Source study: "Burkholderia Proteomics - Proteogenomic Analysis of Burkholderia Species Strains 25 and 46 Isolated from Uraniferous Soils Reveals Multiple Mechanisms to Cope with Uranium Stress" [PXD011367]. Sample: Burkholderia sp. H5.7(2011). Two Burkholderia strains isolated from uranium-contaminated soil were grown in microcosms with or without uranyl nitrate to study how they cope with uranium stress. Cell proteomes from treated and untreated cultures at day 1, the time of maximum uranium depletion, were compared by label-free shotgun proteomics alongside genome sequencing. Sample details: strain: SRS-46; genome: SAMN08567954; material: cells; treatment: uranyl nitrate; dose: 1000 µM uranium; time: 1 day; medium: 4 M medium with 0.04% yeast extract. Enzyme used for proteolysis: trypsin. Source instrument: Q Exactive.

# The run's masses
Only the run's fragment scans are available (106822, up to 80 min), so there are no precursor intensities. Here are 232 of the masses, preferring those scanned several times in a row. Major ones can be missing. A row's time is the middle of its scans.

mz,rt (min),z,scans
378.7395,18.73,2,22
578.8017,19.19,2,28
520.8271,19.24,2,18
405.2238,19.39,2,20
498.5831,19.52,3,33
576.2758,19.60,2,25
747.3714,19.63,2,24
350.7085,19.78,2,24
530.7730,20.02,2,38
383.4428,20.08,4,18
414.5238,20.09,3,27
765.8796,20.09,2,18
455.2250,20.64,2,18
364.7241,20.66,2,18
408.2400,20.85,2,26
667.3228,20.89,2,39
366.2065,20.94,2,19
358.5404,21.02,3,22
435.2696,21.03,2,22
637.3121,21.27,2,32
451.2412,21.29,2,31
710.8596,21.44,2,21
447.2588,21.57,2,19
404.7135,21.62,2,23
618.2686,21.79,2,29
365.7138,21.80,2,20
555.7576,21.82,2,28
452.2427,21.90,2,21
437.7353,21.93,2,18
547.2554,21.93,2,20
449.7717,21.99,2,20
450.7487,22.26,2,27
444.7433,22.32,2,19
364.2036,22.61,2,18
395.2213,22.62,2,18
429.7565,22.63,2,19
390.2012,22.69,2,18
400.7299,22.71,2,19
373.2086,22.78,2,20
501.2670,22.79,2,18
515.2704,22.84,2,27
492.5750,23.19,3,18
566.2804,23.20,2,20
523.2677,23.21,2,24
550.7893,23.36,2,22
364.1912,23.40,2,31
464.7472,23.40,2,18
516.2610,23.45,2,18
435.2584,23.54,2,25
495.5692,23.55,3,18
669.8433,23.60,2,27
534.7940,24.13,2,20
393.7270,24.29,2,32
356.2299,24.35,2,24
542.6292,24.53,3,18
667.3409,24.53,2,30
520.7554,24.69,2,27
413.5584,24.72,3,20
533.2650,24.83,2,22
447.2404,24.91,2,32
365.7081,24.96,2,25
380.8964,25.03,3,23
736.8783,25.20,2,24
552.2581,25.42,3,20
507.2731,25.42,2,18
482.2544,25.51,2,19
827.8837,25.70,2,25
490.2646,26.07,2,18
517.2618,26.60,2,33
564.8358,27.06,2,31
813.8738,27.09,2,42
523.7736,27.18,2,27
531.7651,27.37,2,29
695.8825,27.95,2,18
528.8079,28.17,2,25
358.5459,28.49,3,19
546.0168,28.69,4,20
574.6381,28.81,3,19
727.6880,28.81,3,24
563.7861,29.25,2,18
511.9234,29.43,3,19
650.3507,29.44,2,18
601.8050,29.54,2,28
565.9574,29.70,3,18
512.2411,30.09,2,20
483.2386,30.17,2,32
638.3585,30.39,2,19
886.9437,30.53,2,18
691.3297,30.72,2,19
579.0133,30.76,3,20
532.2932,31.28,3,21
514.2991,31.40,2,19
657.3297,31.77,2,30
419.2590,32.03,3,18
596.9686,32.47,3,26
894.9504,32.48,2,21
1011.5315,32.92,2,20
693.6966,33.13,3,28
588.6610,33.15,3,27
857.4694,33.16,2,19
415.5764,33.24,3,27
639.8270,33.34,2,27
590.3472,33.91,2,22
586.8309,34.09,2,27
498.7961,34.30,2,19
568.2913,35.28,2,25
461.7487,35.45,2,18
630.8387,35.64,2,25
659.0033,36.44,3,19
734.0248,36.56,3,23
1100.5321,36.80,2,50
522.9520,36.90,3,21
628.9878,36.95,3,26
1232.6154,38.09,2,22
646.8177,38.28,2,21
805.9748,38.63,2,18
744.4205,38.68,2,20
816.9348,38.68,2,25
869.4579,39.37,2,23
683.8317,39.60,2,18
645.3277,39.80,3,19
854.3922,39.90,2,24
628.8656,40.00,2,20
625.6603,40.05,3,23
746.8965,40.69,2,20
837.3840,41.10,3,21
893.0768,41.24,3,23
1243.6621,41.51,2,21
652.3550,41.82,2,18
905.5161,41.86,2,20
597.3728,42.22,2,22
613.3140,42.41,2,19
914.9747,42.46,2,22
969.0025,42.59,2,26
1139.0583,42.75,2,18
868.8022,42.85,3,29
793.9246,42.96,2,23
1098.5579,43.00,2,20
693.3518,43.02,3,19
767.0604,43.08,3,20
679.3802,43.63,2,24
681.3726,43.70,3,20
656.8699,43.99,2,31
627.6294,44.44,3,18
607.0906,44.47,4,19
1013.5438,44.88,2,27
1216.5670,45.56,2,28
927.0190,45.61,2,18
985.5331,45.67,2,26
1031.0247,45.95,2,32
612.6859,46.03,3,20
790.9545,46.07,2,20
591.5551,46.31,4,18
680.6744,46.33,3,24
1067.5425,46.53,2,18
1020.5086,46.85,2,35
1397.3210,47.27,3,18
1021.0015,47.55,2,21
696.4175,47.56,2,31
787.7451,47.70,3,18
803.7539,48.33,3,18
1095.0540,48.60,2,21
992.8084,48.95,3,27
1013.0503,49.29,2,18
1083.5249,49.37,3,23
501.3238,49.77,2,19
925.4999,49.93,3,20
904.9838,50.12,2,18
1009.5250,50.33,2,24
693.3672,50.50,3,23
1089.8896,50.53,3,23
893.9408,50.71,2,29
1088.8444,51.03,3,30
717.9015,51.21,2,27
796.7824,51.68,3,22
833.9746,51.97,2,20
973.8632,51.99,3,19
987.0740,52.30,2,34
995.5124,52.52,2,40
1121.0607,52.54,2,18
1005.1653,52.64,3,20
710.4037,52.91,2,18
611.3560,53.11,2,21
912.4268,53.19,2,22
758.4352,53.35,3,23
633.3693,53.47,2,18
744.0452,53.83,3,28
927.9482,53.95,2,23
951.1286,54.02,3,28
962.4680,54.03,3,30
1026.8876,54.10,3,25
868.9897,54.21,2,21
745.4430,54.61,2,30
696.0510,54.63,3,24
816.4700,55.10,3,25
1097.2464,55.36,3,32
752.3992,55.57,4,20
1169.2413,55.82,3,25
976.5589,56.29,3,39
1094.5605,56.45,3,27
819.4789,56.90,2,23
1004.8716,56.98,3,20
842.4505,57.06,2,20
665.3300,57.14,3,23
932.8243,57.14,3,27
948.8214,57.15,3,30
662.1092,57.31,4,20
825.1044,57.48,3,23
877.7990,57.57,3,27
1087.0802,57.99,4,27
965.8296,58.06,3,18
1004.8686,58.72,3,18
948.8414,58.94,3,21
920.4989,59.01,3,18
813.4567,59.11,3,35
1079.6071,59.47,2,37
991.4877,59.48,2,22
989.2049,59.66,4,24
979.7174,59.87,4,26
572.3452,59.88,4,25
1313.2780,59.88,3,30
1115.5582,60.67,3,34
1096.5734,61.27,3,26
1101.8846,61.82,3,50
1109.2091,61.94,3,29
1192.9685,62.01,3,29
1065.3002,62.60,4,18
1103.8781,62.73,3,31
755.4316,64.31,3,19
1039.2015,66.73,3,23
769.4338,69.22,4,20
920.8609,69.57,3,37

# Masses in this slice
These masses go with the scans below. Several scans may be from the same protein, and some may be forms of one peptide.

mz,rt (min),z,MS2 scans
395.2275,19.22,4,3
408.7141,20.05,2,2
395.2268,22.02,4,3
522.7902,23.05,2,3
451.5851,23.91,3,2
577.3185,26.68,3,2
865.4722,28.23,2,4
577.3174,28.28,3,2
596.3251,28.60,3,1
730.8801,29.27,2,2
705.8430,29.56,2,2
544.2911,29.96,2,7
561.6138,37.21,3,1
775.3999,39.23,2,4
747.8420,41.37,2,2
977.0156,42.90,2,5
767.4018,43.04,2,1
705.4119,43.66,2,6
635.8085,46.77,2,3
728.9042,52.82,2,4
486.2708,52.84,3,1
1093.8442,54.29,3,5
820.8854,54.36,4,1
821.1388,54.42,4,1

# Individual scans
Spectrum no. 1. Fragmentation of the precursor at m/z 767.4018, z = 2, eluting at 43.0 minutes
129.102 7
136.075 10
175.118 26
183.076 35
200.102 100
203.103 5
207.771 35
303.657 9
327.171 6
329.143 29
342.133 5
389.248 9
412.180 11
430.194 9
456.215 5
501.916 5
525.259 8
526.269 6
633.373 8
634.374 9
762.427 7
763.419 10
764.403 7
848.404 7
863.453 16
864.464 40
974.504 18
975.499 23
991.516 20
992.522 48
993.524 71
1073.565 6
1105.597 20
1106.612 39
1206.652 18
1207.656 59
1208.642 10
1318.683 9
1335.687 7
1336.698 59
Peak annotations: y1 175.118, b2-NH3 183.076, b2 200.102, b3 329.143, y3 389.248, b4-H2O 412.180, b4 430.194, b5-H2O 525.259, y5 633.373, y6 762.427, y7 863.453, y8-NH3 974.504, y8 991.516
Ranking:
1. AQETIQTELMTIR: 99%

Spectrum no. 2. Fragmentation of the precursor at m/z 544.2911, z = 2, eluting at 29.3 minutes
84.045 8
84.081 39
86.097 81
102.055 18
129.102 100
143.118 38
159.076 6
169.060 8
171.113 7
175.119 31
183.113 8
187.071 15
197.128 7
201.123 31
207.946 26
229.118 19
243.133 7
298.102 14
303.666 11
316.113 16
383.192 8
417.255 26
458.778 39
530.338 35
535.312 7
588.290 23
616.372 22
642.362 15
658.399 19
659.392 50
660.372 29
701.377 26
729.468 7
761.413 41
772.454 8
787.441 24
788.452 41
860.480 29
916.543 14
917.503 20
Peak annotations: imm(E-H2O) 84.045, imm(L/I) 86.097, a1 102.055, a2 159.076, b2-H2O 169.060, y1 175.119, b2 187.071, b3-H2O 298.102, b3 316.113, y3 417.255, y4 530.338, y5-NH3 642.362
Ranking:
1. EGEIEIAK[+43.0058]R: 90%

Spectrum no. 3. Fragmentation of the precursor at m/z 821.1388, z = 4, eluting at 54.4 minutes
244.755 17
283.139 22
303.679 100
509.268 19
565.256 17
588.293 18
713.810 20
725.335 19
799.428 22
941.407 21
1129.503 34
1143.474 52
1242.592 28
Peak annotations: int PNA 283.139, y5 509.268, b10^2+ 565.256, y7 725.335, y9 941.407, b10 1129.503, y11 1143.474, b11 1242.592
Ranking:
1. VANEESRVDELVDGLLDPNASDTDTDGFSAK selected as M+2: 55%

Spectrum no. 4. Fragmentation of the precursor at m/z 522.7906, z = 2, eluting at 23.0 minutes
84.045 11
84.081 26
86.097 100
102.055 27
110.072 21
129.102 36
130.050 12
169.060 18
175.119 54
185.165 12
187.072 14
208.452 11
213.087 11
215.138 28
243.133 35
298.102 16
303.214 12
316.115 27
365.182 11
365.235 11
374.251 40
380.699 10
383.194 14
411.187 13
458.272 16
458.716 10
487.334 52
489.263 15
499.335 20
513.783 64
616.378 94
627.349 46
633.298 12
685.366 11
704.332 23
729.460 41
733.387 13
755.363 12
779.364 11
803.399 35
Compared with scan 2, the neutral mass is about 43.00 Da lighter. The peaks in common include that scan's b2, b3 and y1. Shifted by that mass: that scan's y3 to 374.251, y4 to 487.334.
Peak annotations: imm(E-H2O) 84.045, imm(K-NH3) 84.081, imm(L/I) 86.097, a1 102.055, b2-H2O 169.060, y1 175.119, b2 187.072, int EI-CO 215.138, int EI 243.133, b3-H2O 298.102, y2 303.214, b3 316.115, y6^2+ 365.235, y3 374.251, b4-H2O 411.187, y8^2+ 458.272, y4 487.334, prec-H2O^2+ 513.783, y5 616.378, y6 729.460
Ranking:
1. EGEIEIAKR: 99%

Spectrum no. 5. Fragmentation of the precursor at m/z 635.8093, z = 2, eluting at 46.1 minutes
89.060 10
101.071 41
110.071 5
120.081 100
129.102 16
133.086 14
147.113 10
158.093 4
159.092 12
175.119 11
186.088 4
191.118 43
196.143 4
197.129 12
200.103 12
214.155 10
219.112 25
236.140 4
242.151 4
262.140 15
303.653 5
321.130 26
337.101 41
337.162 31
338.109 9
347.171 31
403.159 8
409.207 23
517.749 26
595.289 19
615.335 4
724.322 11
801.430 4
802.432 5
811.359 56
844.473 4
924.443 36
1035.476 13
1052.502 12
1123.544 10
Peak annotations: imm(Q) 101.071, imm(F) 120.081, y1-H2O 129.102, y1 147.113, imm(W) 159.092, a2 191.118, int AQ 200.103, int QI-CO 214.155, b2 219.112, int QI 242.151, y2 262.140, b3 347.171, int SEW 403.159, y3 409.207, y8-H2O^2+ 517.749, y4 595.289, y5 724.322, y6 811.359, y7 924.443, y8-NH3 1035.476, y8 1052.502, y9 1123.544
Ranking:
1. FAQISEWFDK: 99%

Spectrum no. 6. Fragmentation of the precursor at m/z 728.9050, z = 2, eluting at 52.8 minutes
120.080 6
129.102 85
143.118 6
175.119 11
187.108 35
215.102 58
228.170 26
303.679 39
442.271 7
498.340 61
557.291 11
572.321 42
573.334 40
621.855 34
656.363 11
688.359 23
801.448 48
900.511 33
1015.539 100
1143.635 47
Peak annotations: y1 175.119, a2 187.108, b2 215.102, int VK 228.170, b4 442.271, b5 557.291, y10^2+ 572.321, y5 573.334, y11^2+ 621.855, b6 656.363, y6 688.359, y7 801.448, y8 900.511, y9 1015.539, y10 1143.635
Ranking:
1. DVVKDVLDSLTPR: 99%

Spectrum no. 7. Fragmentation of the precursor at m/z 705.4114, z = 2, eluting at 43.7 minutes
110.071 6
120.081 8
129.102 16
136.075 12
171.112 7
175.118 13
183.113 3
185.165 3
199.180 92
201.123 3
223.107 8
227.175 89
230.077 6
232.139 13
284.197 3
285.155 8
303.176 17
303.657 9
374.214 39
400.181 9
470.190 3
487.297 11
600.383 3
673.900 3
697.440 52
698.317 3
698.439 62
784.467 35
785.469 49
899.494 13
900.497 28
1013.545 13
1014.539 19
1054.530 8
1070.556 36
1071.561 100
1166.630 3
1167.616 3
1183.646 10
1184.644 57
Peak annotations: int LG 171.112, y1 175.118, a2 199.180, b2 227.175, int ND 230.077, y2 232.139, int LLG 284.197, int LGN 285.155, y3 303.176, y4 374.214, int LGND 400.181, y5 487.297, y6 600.383, y7 697.440, y8 784.467, y9 899.494, y10 1013.545, y11 1070.556, y12-NH3 1166.630, y12 1183.646
Ranking:
1. LLLGNDSPLIAAGR: 99%

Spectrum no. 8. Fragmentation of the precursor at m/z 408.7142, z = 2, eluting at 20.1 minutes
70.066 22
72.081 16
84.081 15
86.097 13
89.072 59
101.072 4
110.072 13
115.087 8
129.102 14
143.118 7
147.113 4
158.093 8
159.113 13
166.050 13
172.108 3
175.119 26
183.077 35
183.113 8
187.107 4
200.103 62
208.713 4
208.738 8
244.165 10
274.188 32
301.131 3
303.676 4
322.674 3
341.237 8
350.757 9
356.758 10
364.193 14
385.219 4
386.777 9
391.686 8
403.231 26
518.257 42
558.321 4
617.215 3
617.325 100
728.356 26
Peak annotations: imm(V) 72.081, imm(Q) 101.072, y1-NH3 158.093, a2 172.108, y1 175.119, b2-NH3 183.077, b2 200.103, y2 274.188, y6-H2O^2+ 364.193, y3-H2O 385.219, y3 403.231, y4 518.257, y5 617.325, y6-NH3 728.356
Ranking:
1. AQVDEVR: 99%

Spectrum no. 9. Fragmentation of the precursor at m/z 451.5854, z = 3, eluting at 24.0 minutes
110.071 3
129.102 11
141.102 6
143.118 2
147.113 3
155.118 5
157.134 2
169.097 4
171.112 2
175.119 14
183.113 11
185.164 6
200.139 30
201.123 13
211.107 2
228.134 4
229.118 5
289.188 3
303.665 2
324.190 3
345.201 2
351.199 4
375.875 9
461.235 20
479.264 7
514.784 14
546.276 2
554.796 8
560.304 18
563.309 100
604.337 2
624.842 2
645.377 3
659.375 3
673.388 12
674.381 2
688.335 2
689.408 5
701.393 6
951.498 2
Peak annotations: int PA-CO 141.102, int PA 169.097, y1 175.119, a2 200.139, b2-NH3 211.107, b2 228.134, y9^3+ 375.875, y7^2+ 479.264, y8^2+ 514.784, y9-NH3^2+ 554.796, y9^2+ 563.309, y5 688.335
Ranking:
1. NIPAIREQQQR: 99%

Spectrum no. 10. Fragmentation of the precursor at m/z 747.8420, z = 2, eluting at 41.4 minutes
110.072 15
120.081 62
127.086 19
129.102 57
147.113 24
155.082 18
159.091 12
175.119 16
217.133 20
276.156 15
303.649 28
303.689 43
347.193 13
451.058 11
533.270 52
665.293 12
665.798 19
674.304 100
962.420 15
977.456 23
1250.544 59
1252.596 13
Peak annotations: imm(F) 120.081, int PG-CO 127.086, y1-H2O 129.102, y1 147.113, int PG 155.082, imm(W) 159.091, a2 217.133, y2 276.156, y3 347.193, y4 533.270, y12-H2O^2+ 665.293, y12-NH3^2+ 665.798, y12^2+ 674.304, b9 962.420, y8 977.456, y11 1250.544
Ranking:
1. FPGSETDLDWAEK: 99%

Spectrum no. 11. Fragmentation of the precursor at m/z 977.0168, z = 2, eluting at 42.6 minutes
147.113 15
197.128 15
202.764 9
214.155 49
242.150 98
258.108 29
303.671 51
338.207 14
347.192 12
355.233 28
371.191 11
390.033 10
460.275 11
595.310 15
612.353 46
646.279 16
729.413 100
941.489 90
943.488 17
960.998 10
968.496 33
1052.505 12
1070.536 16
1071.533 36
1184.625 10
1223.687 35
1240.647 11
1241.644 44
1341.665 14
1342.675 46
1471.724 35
Peak annotations: y1 147.113, a2 214.155, b2 242.150, int QE 258.108, b3-NH3 338.207, y3 347.192, b3 355.233, int LQE 371.191, y4 460.275, b5-NH3 595.310, y7 729.413, y9 941.489, prec-NH3^2+ 968.496, y10 1070.536, y12 1240.647
Ranking:
1. QILQETGLEPDPATLAEK: 99%

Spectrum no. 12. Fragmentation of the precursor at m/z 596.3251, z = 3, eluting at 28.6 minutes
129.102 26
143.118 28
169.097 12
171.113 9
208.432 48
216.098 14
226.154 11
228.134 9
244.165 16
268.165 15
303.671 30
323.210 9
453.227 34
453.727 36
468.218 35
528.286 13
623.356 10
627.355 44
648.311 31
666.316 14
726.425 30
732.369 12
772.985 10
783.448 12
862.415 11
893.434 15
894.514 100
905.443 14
Peak annotations: int AV-CO 143.118, int AP 169.097, int AV 171.113, int VQ 228.134, int PAV 268.165, b4 468.218, y4 528.286, y5 627.355, b6-H2O 648.311, b6 666.316, y6 726.425, b8 893.434, y8 894.514
Ranking:
1. TTH[+57.0215]APTVQPAVVQQPR: 25%
2. [+57.0215]-TTHAPTVQPAVVQQPR: 15%

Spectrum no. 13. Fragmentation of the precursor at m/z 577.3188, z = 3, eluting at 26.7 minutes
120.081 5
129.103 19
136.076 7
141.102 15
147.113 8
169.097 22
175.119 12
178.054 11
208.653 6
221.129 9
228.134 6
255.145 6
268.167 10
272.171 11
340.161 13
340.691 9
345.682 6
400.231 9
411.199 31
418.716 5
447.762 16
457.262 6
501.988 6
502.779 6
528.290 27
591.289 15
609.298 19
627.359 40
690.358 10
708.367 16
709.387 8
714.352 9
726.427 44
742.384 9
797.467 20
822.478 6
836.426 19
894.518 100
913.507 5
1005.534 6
Peak annotations: int AP-CO 141.102, int AP 169.097, y1 175.119, int VQ 228.134, y2-NH3 255.145, int PAV 268.167, y2 272.171, b3 340.161, b7-H2O^2+ 345.682, y3 400.231, b4 411.199, b8^2+ 418.716, y8^2+ 447.762, y4 528.290, b6-H2O 591.289, b6 609.298, y5 627.359, b7-H2O 690.358, b7 708.367, y6 726.427, y7 797.467, b8 836.426, y8 894.518
Ranking:
1. TTHAPTVQPAVVQQPR: 99%

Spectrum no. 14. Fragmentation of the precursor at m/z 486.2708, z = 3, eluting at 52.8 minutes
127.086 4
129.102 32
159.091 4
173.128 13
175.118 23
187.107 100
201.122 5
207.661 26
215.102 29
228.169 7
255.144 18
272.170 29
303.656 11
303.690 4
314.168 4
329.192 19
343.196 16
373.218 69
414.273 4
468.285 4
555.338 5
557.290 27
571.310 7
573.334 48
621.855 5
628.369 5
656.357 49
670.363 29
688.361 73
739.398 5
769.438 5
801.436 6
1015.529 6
Same neutral mass as scan 6, in a different charge state and at about the same time. The peaks in common include scan 6's b5, b6, y1, y5, y6, y7, y9 and y11^2+.
Peak annotations: int SL-CO 173.128, y1 175.118, a2 187.107, int SL 201.122, b2 215.102, int VK 228.169, y2-NH3 255.144, y2 272.170, b3 314.168, int VKD 343.196, y3 373.218, y4-H2O 468.285, b5 557.290, y5 573.334, y11^2+ 621.855, b6 656.357, y6-H2O 670.363, y6 688.361, b7 769.438, y7 801.436, y9 1015.529
Ranking:
1. DVVKDVLDSLTPR: 99%

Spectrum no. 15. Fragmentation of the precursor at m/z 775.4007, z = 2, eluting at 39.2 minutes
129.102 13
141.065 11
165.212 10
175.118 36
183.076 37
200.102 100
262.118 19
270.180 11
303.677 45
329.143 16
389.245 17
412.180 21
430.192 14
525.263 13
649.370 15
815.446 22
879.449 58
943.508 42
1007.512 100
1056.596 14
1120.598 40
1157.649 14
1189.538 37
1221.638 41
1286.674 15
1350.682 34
Relative to scan 1, this peptide measures about 16.00 Da heavier. The peaks in common include scan 1's b2, b3, b4, y1 and y3. Shifted by that mass: that scan's y5 to 649.370, y7 to 879.449, y8 to 1007.512.
Peak annotations: y1 175.118, b2-NH3 183.076, b2 200.102, b3 329.143, y3 389.245, b4-H2O 412.180, b4 430.192, b5-H2O 525.263, y5 649.370, y7 879.449, y8-CH4SO 943.508, y8 1007.512, y9-CH4SO 1056.596, y9 1120.598, y10-CH4SO 1157.649, y10 1221.638, y11 1350.682
Ranking:
1. AQETIQTELM[+15.9949]TIR: 99%

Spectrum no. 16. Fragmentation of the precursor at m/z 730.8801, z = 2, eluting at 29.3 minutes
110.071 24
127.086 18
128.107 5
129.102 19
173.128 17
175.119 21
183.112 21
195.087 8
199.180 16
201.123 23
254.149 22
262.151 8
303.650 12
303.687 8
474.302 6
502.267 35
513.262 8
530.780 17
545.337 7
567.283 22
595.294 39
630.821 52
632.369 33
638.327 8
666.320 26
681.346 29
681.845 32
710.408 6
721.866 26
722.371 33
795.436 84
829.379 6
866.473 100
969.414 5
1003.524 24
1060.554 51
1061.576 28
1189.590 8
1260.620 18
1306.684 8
Peak annotations: imm(H) 110.071, y1 175.119, y2 262.151, y4 474.302, y5 545.337, y6 632.369, a7 638.327, b7 666.320, prec-H2O^2+ 721.866, prec-NH3^2+ 722.371, y7 795.436, b8 829.379
Ranking:
1. IAAEGHSYSAVLSR: 90%

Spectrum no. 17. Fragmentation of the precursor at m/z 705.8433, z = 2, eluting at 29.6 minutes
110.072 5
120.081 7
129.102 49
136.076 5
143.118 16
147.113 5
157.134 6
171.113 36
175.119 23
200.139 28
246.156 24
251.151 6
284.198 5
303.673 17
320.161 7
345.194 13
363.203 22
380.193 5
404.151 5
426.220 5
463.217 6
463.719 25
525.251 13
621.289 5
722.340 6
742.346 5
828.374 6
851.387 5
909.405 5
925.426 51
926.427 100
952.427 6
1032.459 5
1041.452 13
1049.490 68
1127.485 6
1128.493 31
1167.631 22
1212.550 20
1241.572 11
Peak annotations: imm(H) 110.072, a2 143.118, b2 171.113, y1 175.119, b3 284.198, y3 426.220, y7^2+ 463.217, y6 828.374, y7 925.426, y9 1127.485
Ranking:
1. VAISDPSWENHR: 99%

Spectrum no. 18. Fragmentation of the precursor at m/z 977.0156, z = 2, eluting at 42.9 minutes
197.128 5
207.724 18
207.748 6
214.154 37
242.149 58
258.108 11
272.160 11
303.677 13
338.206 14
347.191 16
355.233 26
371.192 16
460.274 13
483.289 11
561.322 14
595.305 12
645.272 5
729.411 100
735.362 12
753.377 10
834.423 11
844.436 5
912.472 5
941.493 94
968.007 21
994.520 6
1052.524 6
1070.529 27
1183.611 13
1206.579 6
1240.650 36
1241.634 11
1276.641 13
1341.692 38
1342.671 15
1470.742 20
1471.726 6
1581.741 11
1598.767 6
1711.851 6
Same precursor as scan 11 and at about the same time. The peaks in common include scan 11's b2, b3, y3, y4, y7, y9, y10 and y12.
Peak annotations: a2 214.154, b2 242.149, int QE 258.108, int TGL 272.160, b3-NH3 338.206, y3 347.191, b3 355.233, int LQE 371.192, y4 460.274, b4 483.289, y5 561.322, b5-NH3 595.305, y7 729.411, b7-NH3 753.377, y8 844.436, y9 941.493, prec-H2O^2+ 968.007, b9-H2O 994.520, y10-H2O 1052.524, y10 1070.529, y11 1183.611, b11-H2O 1206.579, y12 1240.650, y13 1341.692, y14 1470.742, y15-NH3 1581.741, y15 1598.767, y16 1711.851
Ranking:
1. QILQETGLEPDPATLAEK: 99%

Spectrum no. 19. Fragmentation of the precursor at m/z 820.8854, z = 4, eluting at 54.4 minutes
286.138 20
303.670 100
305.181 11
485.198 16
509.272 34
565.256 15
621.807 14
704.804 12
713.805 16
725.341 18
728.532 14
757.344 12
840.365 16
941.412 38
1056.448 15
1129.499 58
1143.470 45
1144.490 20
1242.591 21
Peak annotations: int DGL 286.138, y3 305.181, int PNASD 485.198, y5 509.272, b10^2+ 565.256, b11^2+ 621.807, y14-NH3^2+ 704.804, y7 725.341, b14^2+ 757.344, y8 840.365, y9 941.412, y10 1056.448, b10 1129.499, y11 1143.470, b11 1242.591
Ranking:
1. VANEESRVDELVDGLLDPNASDTDTDGFSAK selected as M+1: 65%
2. VANEESRVDELVDGLLDPN[+0.9840]ASDTDTDGFSAK: 25%

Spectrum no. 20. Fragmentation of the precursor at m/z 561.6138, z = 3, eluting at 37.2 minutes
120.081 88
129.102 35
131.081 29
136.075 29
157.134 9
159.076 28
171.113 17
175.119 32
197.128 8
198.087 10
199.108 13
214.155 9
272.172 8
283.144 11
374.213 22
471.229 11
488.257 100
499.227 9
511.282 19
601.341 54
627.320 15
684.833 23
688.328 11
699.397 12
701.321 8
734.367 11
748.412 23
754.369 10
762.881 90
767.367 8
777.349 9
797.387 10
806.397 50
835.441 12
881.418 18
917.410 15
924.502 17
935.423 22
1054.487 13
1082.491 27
Peak annotations: imm(F) 120.081, a2 131.081, b2 159.076, y1 175.119, b3-H2O 198.087, y3 374.213, y4-NH3 471.229, y4 488.257, y5 601.341, y10^2+ 627.320, y11^2+ 684.833, b7 701.321, y12^2+ 734.367, y6 748.412, y13-NH3^2+ 754.369, y13^2+ 762.881, y14-H2O^2+ 797.387, y14^2+ 806.397, y7 835.441, b9-H2O 917.410, b9 935.423, a10 1054.487, b10 1082.491
Ranking:
1. ASGVDRDFSFINAQR: 99%

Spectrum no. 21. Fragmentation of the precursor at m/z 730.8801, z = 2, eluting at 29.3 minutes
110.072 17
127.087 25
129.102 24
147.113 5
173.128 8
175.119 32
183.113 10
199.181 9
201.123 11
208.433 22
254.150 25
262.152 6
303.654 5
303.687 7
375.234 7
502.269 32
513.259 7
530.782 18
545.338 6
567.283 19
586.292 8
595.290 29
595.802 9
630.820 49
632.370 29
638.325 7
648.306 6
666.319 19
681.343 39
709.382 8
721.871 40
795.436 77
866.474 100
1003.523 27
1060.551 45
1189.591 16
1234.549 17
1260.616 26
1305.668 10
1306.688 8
The same precursor as scan 16 and at about the same time. Shared peaks include that scan's b7, y1, y2, y5, y6 and y7.
Peak annotations: imm(H) 110.072, y1 175.119, y2 262.152, y3 375.234, y5 545.338, y6 632.370, a7 638.325, b7-H2O 648.306, b7 666.319, prec-H2O^2+ 721.871, y7 795.436
Ranking:
1. IAAEGHSYSAVLSR: 90%

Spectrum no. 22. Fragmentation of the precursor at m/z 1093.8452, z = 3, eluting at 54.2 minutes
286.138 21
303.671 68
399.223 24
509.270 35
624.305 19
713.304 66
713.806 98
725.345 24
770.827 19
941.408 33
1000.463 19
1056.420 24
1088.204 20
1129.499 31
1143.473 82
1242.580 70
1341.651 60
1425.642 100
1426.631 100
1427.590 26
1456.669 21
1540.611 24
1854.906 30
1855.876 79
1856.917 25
Peak annotations: int DGL 286.138, int DGLL 399.223, y5 509.270, y6 624.305, y14^2+ 713.304, y14^2+ iso1 713.806, y7 725.345, y15^2+ 770.827, y9 941.408, b9 1000.463, y10 1056.420, b10 1129.499, y11 1143.473, b11 1242.580, b12 1341.651, b13 1456.669, y15 1540.611, b17 1854.906
Ranking:
1. VANEESRVDELVDGLLDPNASDTDTDGFSAK: 90%

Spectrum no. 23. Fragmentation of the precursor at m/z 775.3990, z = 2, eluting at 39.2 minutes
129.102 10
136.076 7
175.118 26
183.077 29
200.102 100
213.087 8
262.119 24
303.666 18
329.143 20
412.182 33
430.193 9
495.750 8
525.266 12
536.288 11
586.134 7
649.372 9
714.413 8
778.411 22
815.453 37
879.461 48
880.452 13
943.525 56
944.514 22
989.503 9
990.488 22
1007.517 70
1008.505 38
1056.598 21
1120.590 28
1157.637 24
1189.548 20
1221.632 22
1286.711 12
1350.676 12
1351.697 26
Same precursor as scan 15 and at about the same time. The peaks in common include that scan's b4, y1, y5, y7, y8, y9, y10 and y11.
Peak annotations: y1 175.118, b2-NH3 183.077, b2 200.102, b3 329.143, b4-H2O 412.182, b4 430.193, y8-NH3^2+ 495.750, b5-H2O 525.266, y4 536.288, y5 649.372, y6-CH4SO 714.413, y6 778.411, y7 879.461, y8-H2O 989.503, y8-NH3 990.488, y8 1007.517, y9-CH4SO 1056.598, y9 1120.590, y10 1221.632, y11 1350.676
Ranking:
1. AQETIQTELM[+15.9949]TIR: 99%

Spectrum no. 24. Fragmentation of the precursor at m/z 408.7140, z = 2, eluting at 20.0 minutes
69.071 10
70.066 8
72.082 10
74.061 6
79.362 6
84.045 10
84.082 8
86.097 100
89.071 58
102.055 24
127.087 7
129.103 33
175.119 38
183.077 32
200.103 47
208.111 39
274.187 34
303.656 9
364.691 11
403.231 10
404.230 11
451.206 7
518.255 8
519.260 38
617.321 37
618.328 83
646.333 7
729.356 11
Same precursor as scan 8 and at about the same time. Recurring here: that scan's b2, y1, y2, y3, y4 and y5.
Peak annotations: imm(V) 72.082, imm(E-H2O) 84.045, imm(E) 102.055, y1 175.119, b2-NH3 183.077, b2 200.103, y2 274.187, y3 403.231, y4 518.255, y5 617.321
Ranking:
1. AQVDEVR: 99%

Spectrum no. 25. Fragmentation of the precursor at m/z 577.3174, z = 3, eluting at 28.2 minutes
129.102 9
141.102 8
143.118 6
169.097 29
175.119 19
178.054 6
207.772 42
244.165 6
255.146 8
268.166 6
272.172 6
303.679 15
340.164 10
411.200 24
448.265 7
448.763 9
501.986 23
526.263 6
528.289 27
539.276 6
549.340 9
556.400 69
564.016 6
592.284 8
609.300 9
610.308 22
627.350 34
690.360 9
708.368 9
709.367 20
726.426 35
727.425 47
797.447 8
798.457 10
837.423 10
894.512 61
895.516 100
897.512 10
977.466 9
The same precursor as scan 13, but 2 min later. The peaks in common include scan 13's b4, b6, b7, y1, y2, y4, y6 and y8.
Peak annotations: y1 175.119, y2-NH3 255.146, int PAV 268.166, y2 272.172, b3 340.164, b4 411.200, y4 528.289, b6 609.300, b7-H2O 690.360, b7 708.368, y6 726.426, y8 894.512
Ranking:
1. TTHAPTVQPAVVQQPR: 99%

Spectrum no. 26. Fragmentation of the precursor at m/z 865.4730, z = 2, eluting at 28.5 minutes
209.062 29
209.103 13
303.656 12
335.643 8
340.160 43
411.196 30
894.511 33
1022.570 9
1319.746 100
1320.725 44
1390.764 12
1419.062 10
The same neutral mass as scan 25, in a different charge state and at about the same time. The peaks in common include scan 25's b3, b4 and y8.
Peak annotations: int HA 209.103, b3 340.160, b4 411.196, y8 894.511, y9 1022.570, y12 1319.746, y13 1390.764
Ranking:
1. TTHAPTVQPAVVQQPR: 90%

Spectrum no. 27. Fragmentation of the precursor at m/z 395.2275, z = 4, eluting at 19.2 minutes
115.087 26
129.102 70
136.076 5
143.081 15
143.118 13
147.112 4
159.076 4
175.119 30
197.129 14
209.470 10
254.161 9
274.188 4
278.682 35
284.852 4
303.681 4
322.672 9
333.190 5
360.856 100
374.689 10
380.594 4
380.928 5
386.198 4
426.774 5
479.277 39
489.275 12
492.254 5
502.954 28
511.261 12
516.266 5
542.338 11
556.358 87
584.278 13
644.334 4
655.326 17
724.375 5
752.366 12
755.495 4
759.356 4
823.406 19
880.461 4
Peak annotations: a2 115.087, b2 143.081, y1 175.119, int RP 254.161, y5^2+ 278.682, y8^3+ 284.852, y8^2+ 426.774, y14^3+ 479.277, y15^3+ 502.954, y5 556.358, y7 755.495, b9 823.406
Ranking:
1. AAARPDSGPAKPAAK[+14.0157]R: 35%

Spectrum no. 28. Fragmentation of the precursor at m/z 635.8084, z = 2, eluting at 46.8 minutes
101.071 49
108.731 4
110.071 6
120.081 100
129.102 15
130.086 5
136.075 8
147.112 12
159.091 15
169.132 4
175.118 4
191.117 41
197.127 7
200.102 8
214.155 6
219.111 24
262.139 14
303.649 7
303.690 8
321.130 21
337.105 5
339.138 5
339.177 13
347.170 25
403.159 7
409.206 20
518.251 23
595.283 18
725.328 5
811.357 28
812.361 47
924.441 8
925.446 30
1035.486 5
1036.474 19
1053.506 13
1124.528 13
The same precursor as scan 5. Recurring here: scan 5's b2, b3, y1, y2, y3, y4, y6 and y7.
Peak annotations: imm(Q) 101.071, imm(F) 120.081, y1-H2O 129.102, y1-NH3 130.086, y1 147.112, imm(W) 159.091, a2 191.117, int AQ 200.102, b2 219.111, y2 262.139, b3 347.170, int SEW 403.159, y3 409.206, y4 595.283, y6 811.357, y7 924.441
Ranking:
1. FAQISEWFDK: 99%

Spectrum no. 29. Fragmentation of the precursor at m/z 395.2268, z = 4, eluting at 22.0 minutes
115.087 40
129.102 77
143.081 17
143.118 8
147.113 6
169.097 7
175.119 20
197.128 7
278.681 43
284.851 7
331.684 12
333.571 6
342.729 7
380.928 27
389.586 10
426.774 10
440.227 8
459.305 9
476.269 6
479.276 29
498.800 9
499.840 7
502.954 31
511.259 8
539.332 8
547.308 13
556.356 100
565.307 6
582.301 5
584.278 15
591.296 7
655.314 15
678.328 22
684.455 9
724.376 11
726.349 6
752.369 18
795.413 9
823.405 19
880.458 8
Peak annotations: a2 115.087, b2 143.081, int PA 169.097, y1 175.119, y5^2+ 278.681, y8^3+ 284.851, y6^2+ 342.729, y8^2+ 426.774, int ARPD 440.227, y4 459.305, y14^3+ 479.276, y10^2+ 498.800, y15^3+ 502.954, y5-NH3 539.332, y11-H2O^2+ 547.308, y5 556.356, b6 582.301, y6 684.455, b8 726.349, a9 795.413, b9 823.405
Ranking:
1. AAARPDSGPAKPAAK[+14.0157]R: 85%

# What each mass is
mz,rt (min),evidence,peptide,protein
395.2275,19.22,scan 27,AAARPDSGPAKPAAK[+14.0157]R (only a guess),"a variant or close relative of rpoD, if the peptide is right"
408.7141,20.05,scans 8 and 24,AQVDEVR,rpoD
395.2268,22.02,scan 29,AAARPDSGPAKPAAK[+14.0157]R,a variant or close relative of rpoD
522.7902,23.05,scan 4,EGEIEIAKR,rpoD
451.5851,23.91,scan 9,NIPAIREQQQR,rpoD
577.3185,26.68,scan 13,TTHAPTVQPAVVQQPR,a variant or close relative of rpoD
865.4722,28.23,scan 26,TTHAPTVQPAVVQQPR,a variant or close relative of rpoD
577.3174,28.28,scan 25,TTHAPTVQPAVVQQPR,a variant or close relative of rpoD
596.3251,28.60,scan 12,TTH[+57.0215]APTVQPAVVQQPR (only a guess),"a variant or close relative of rpoD, if the peptide is right"
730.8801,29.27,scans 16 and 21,IAAEGHSYSAVLSR,a variant or close relative of rpoD
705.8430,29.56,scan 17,VAISDPSWENHR,Aminotransferase (A0A0J5ZLI3)
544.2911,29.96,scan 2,EGEIEIAK[+43.0058]R,rpoD
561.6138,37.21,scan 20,ASGVDRDFSFINAQR,Aminotransferase (A0A0J5ZLI3)
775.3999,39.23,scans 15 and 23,AQETIQTELM[+15.9949]TIR,rpoD
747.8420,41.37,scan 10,FPGSETDLDWAEK,rpoD
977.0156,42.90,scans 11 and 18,QILQETGLEPDPATLAEK,rpoD
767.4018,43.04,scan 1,AQETIQTELMTIR,rpoD
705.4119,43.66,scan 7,LLLGNDSPLIAAGR,Aminotransferase (A0A0J5ZLI3)
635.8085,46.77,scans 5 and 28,FAQISEWFDK,rpoD
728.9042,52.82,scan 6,DVVKDVLDSLTPR,rpoD
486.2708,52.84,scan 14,DVVKDVLDSLTPR,rpoD
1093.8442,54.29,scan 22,VANEESRVDELVDGLLDPNASDTDTDGFSAK,rpoD
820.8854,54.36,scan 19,VANEESRVDELVDGLLDPNASDTDTDGFSAK selected as M+1 (uncertain),rpoD
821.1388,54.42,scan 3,VANEESRVDELVDGLLDPNASDTDTDGFSAK selected as M+2 (uncertain),"rpoD, if the peptide is right"

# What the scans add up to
- Scans 1, 2, 4, 5, 6, 8, 9, 10, 11, 13, 14, 15, 16, 18, 19, 21, 22, 23, 24, 25, 26, 28 and 29: 12 peptides of RNA polymerase sigma factor RpoD (rpoD, A0A1R1JIV3, Burkholderia ubonensis) or of its close relatives. Scans 3, 12 and 27 may belong here too.
- Scans 7, 17 and 20: 3 peptides of Aminotransferase (VL15_23645, A0A0J5ZLI3, Burkholderia cepacia). These scans cover residues 83-96, 125-136 and 333-347 of its 399 residues.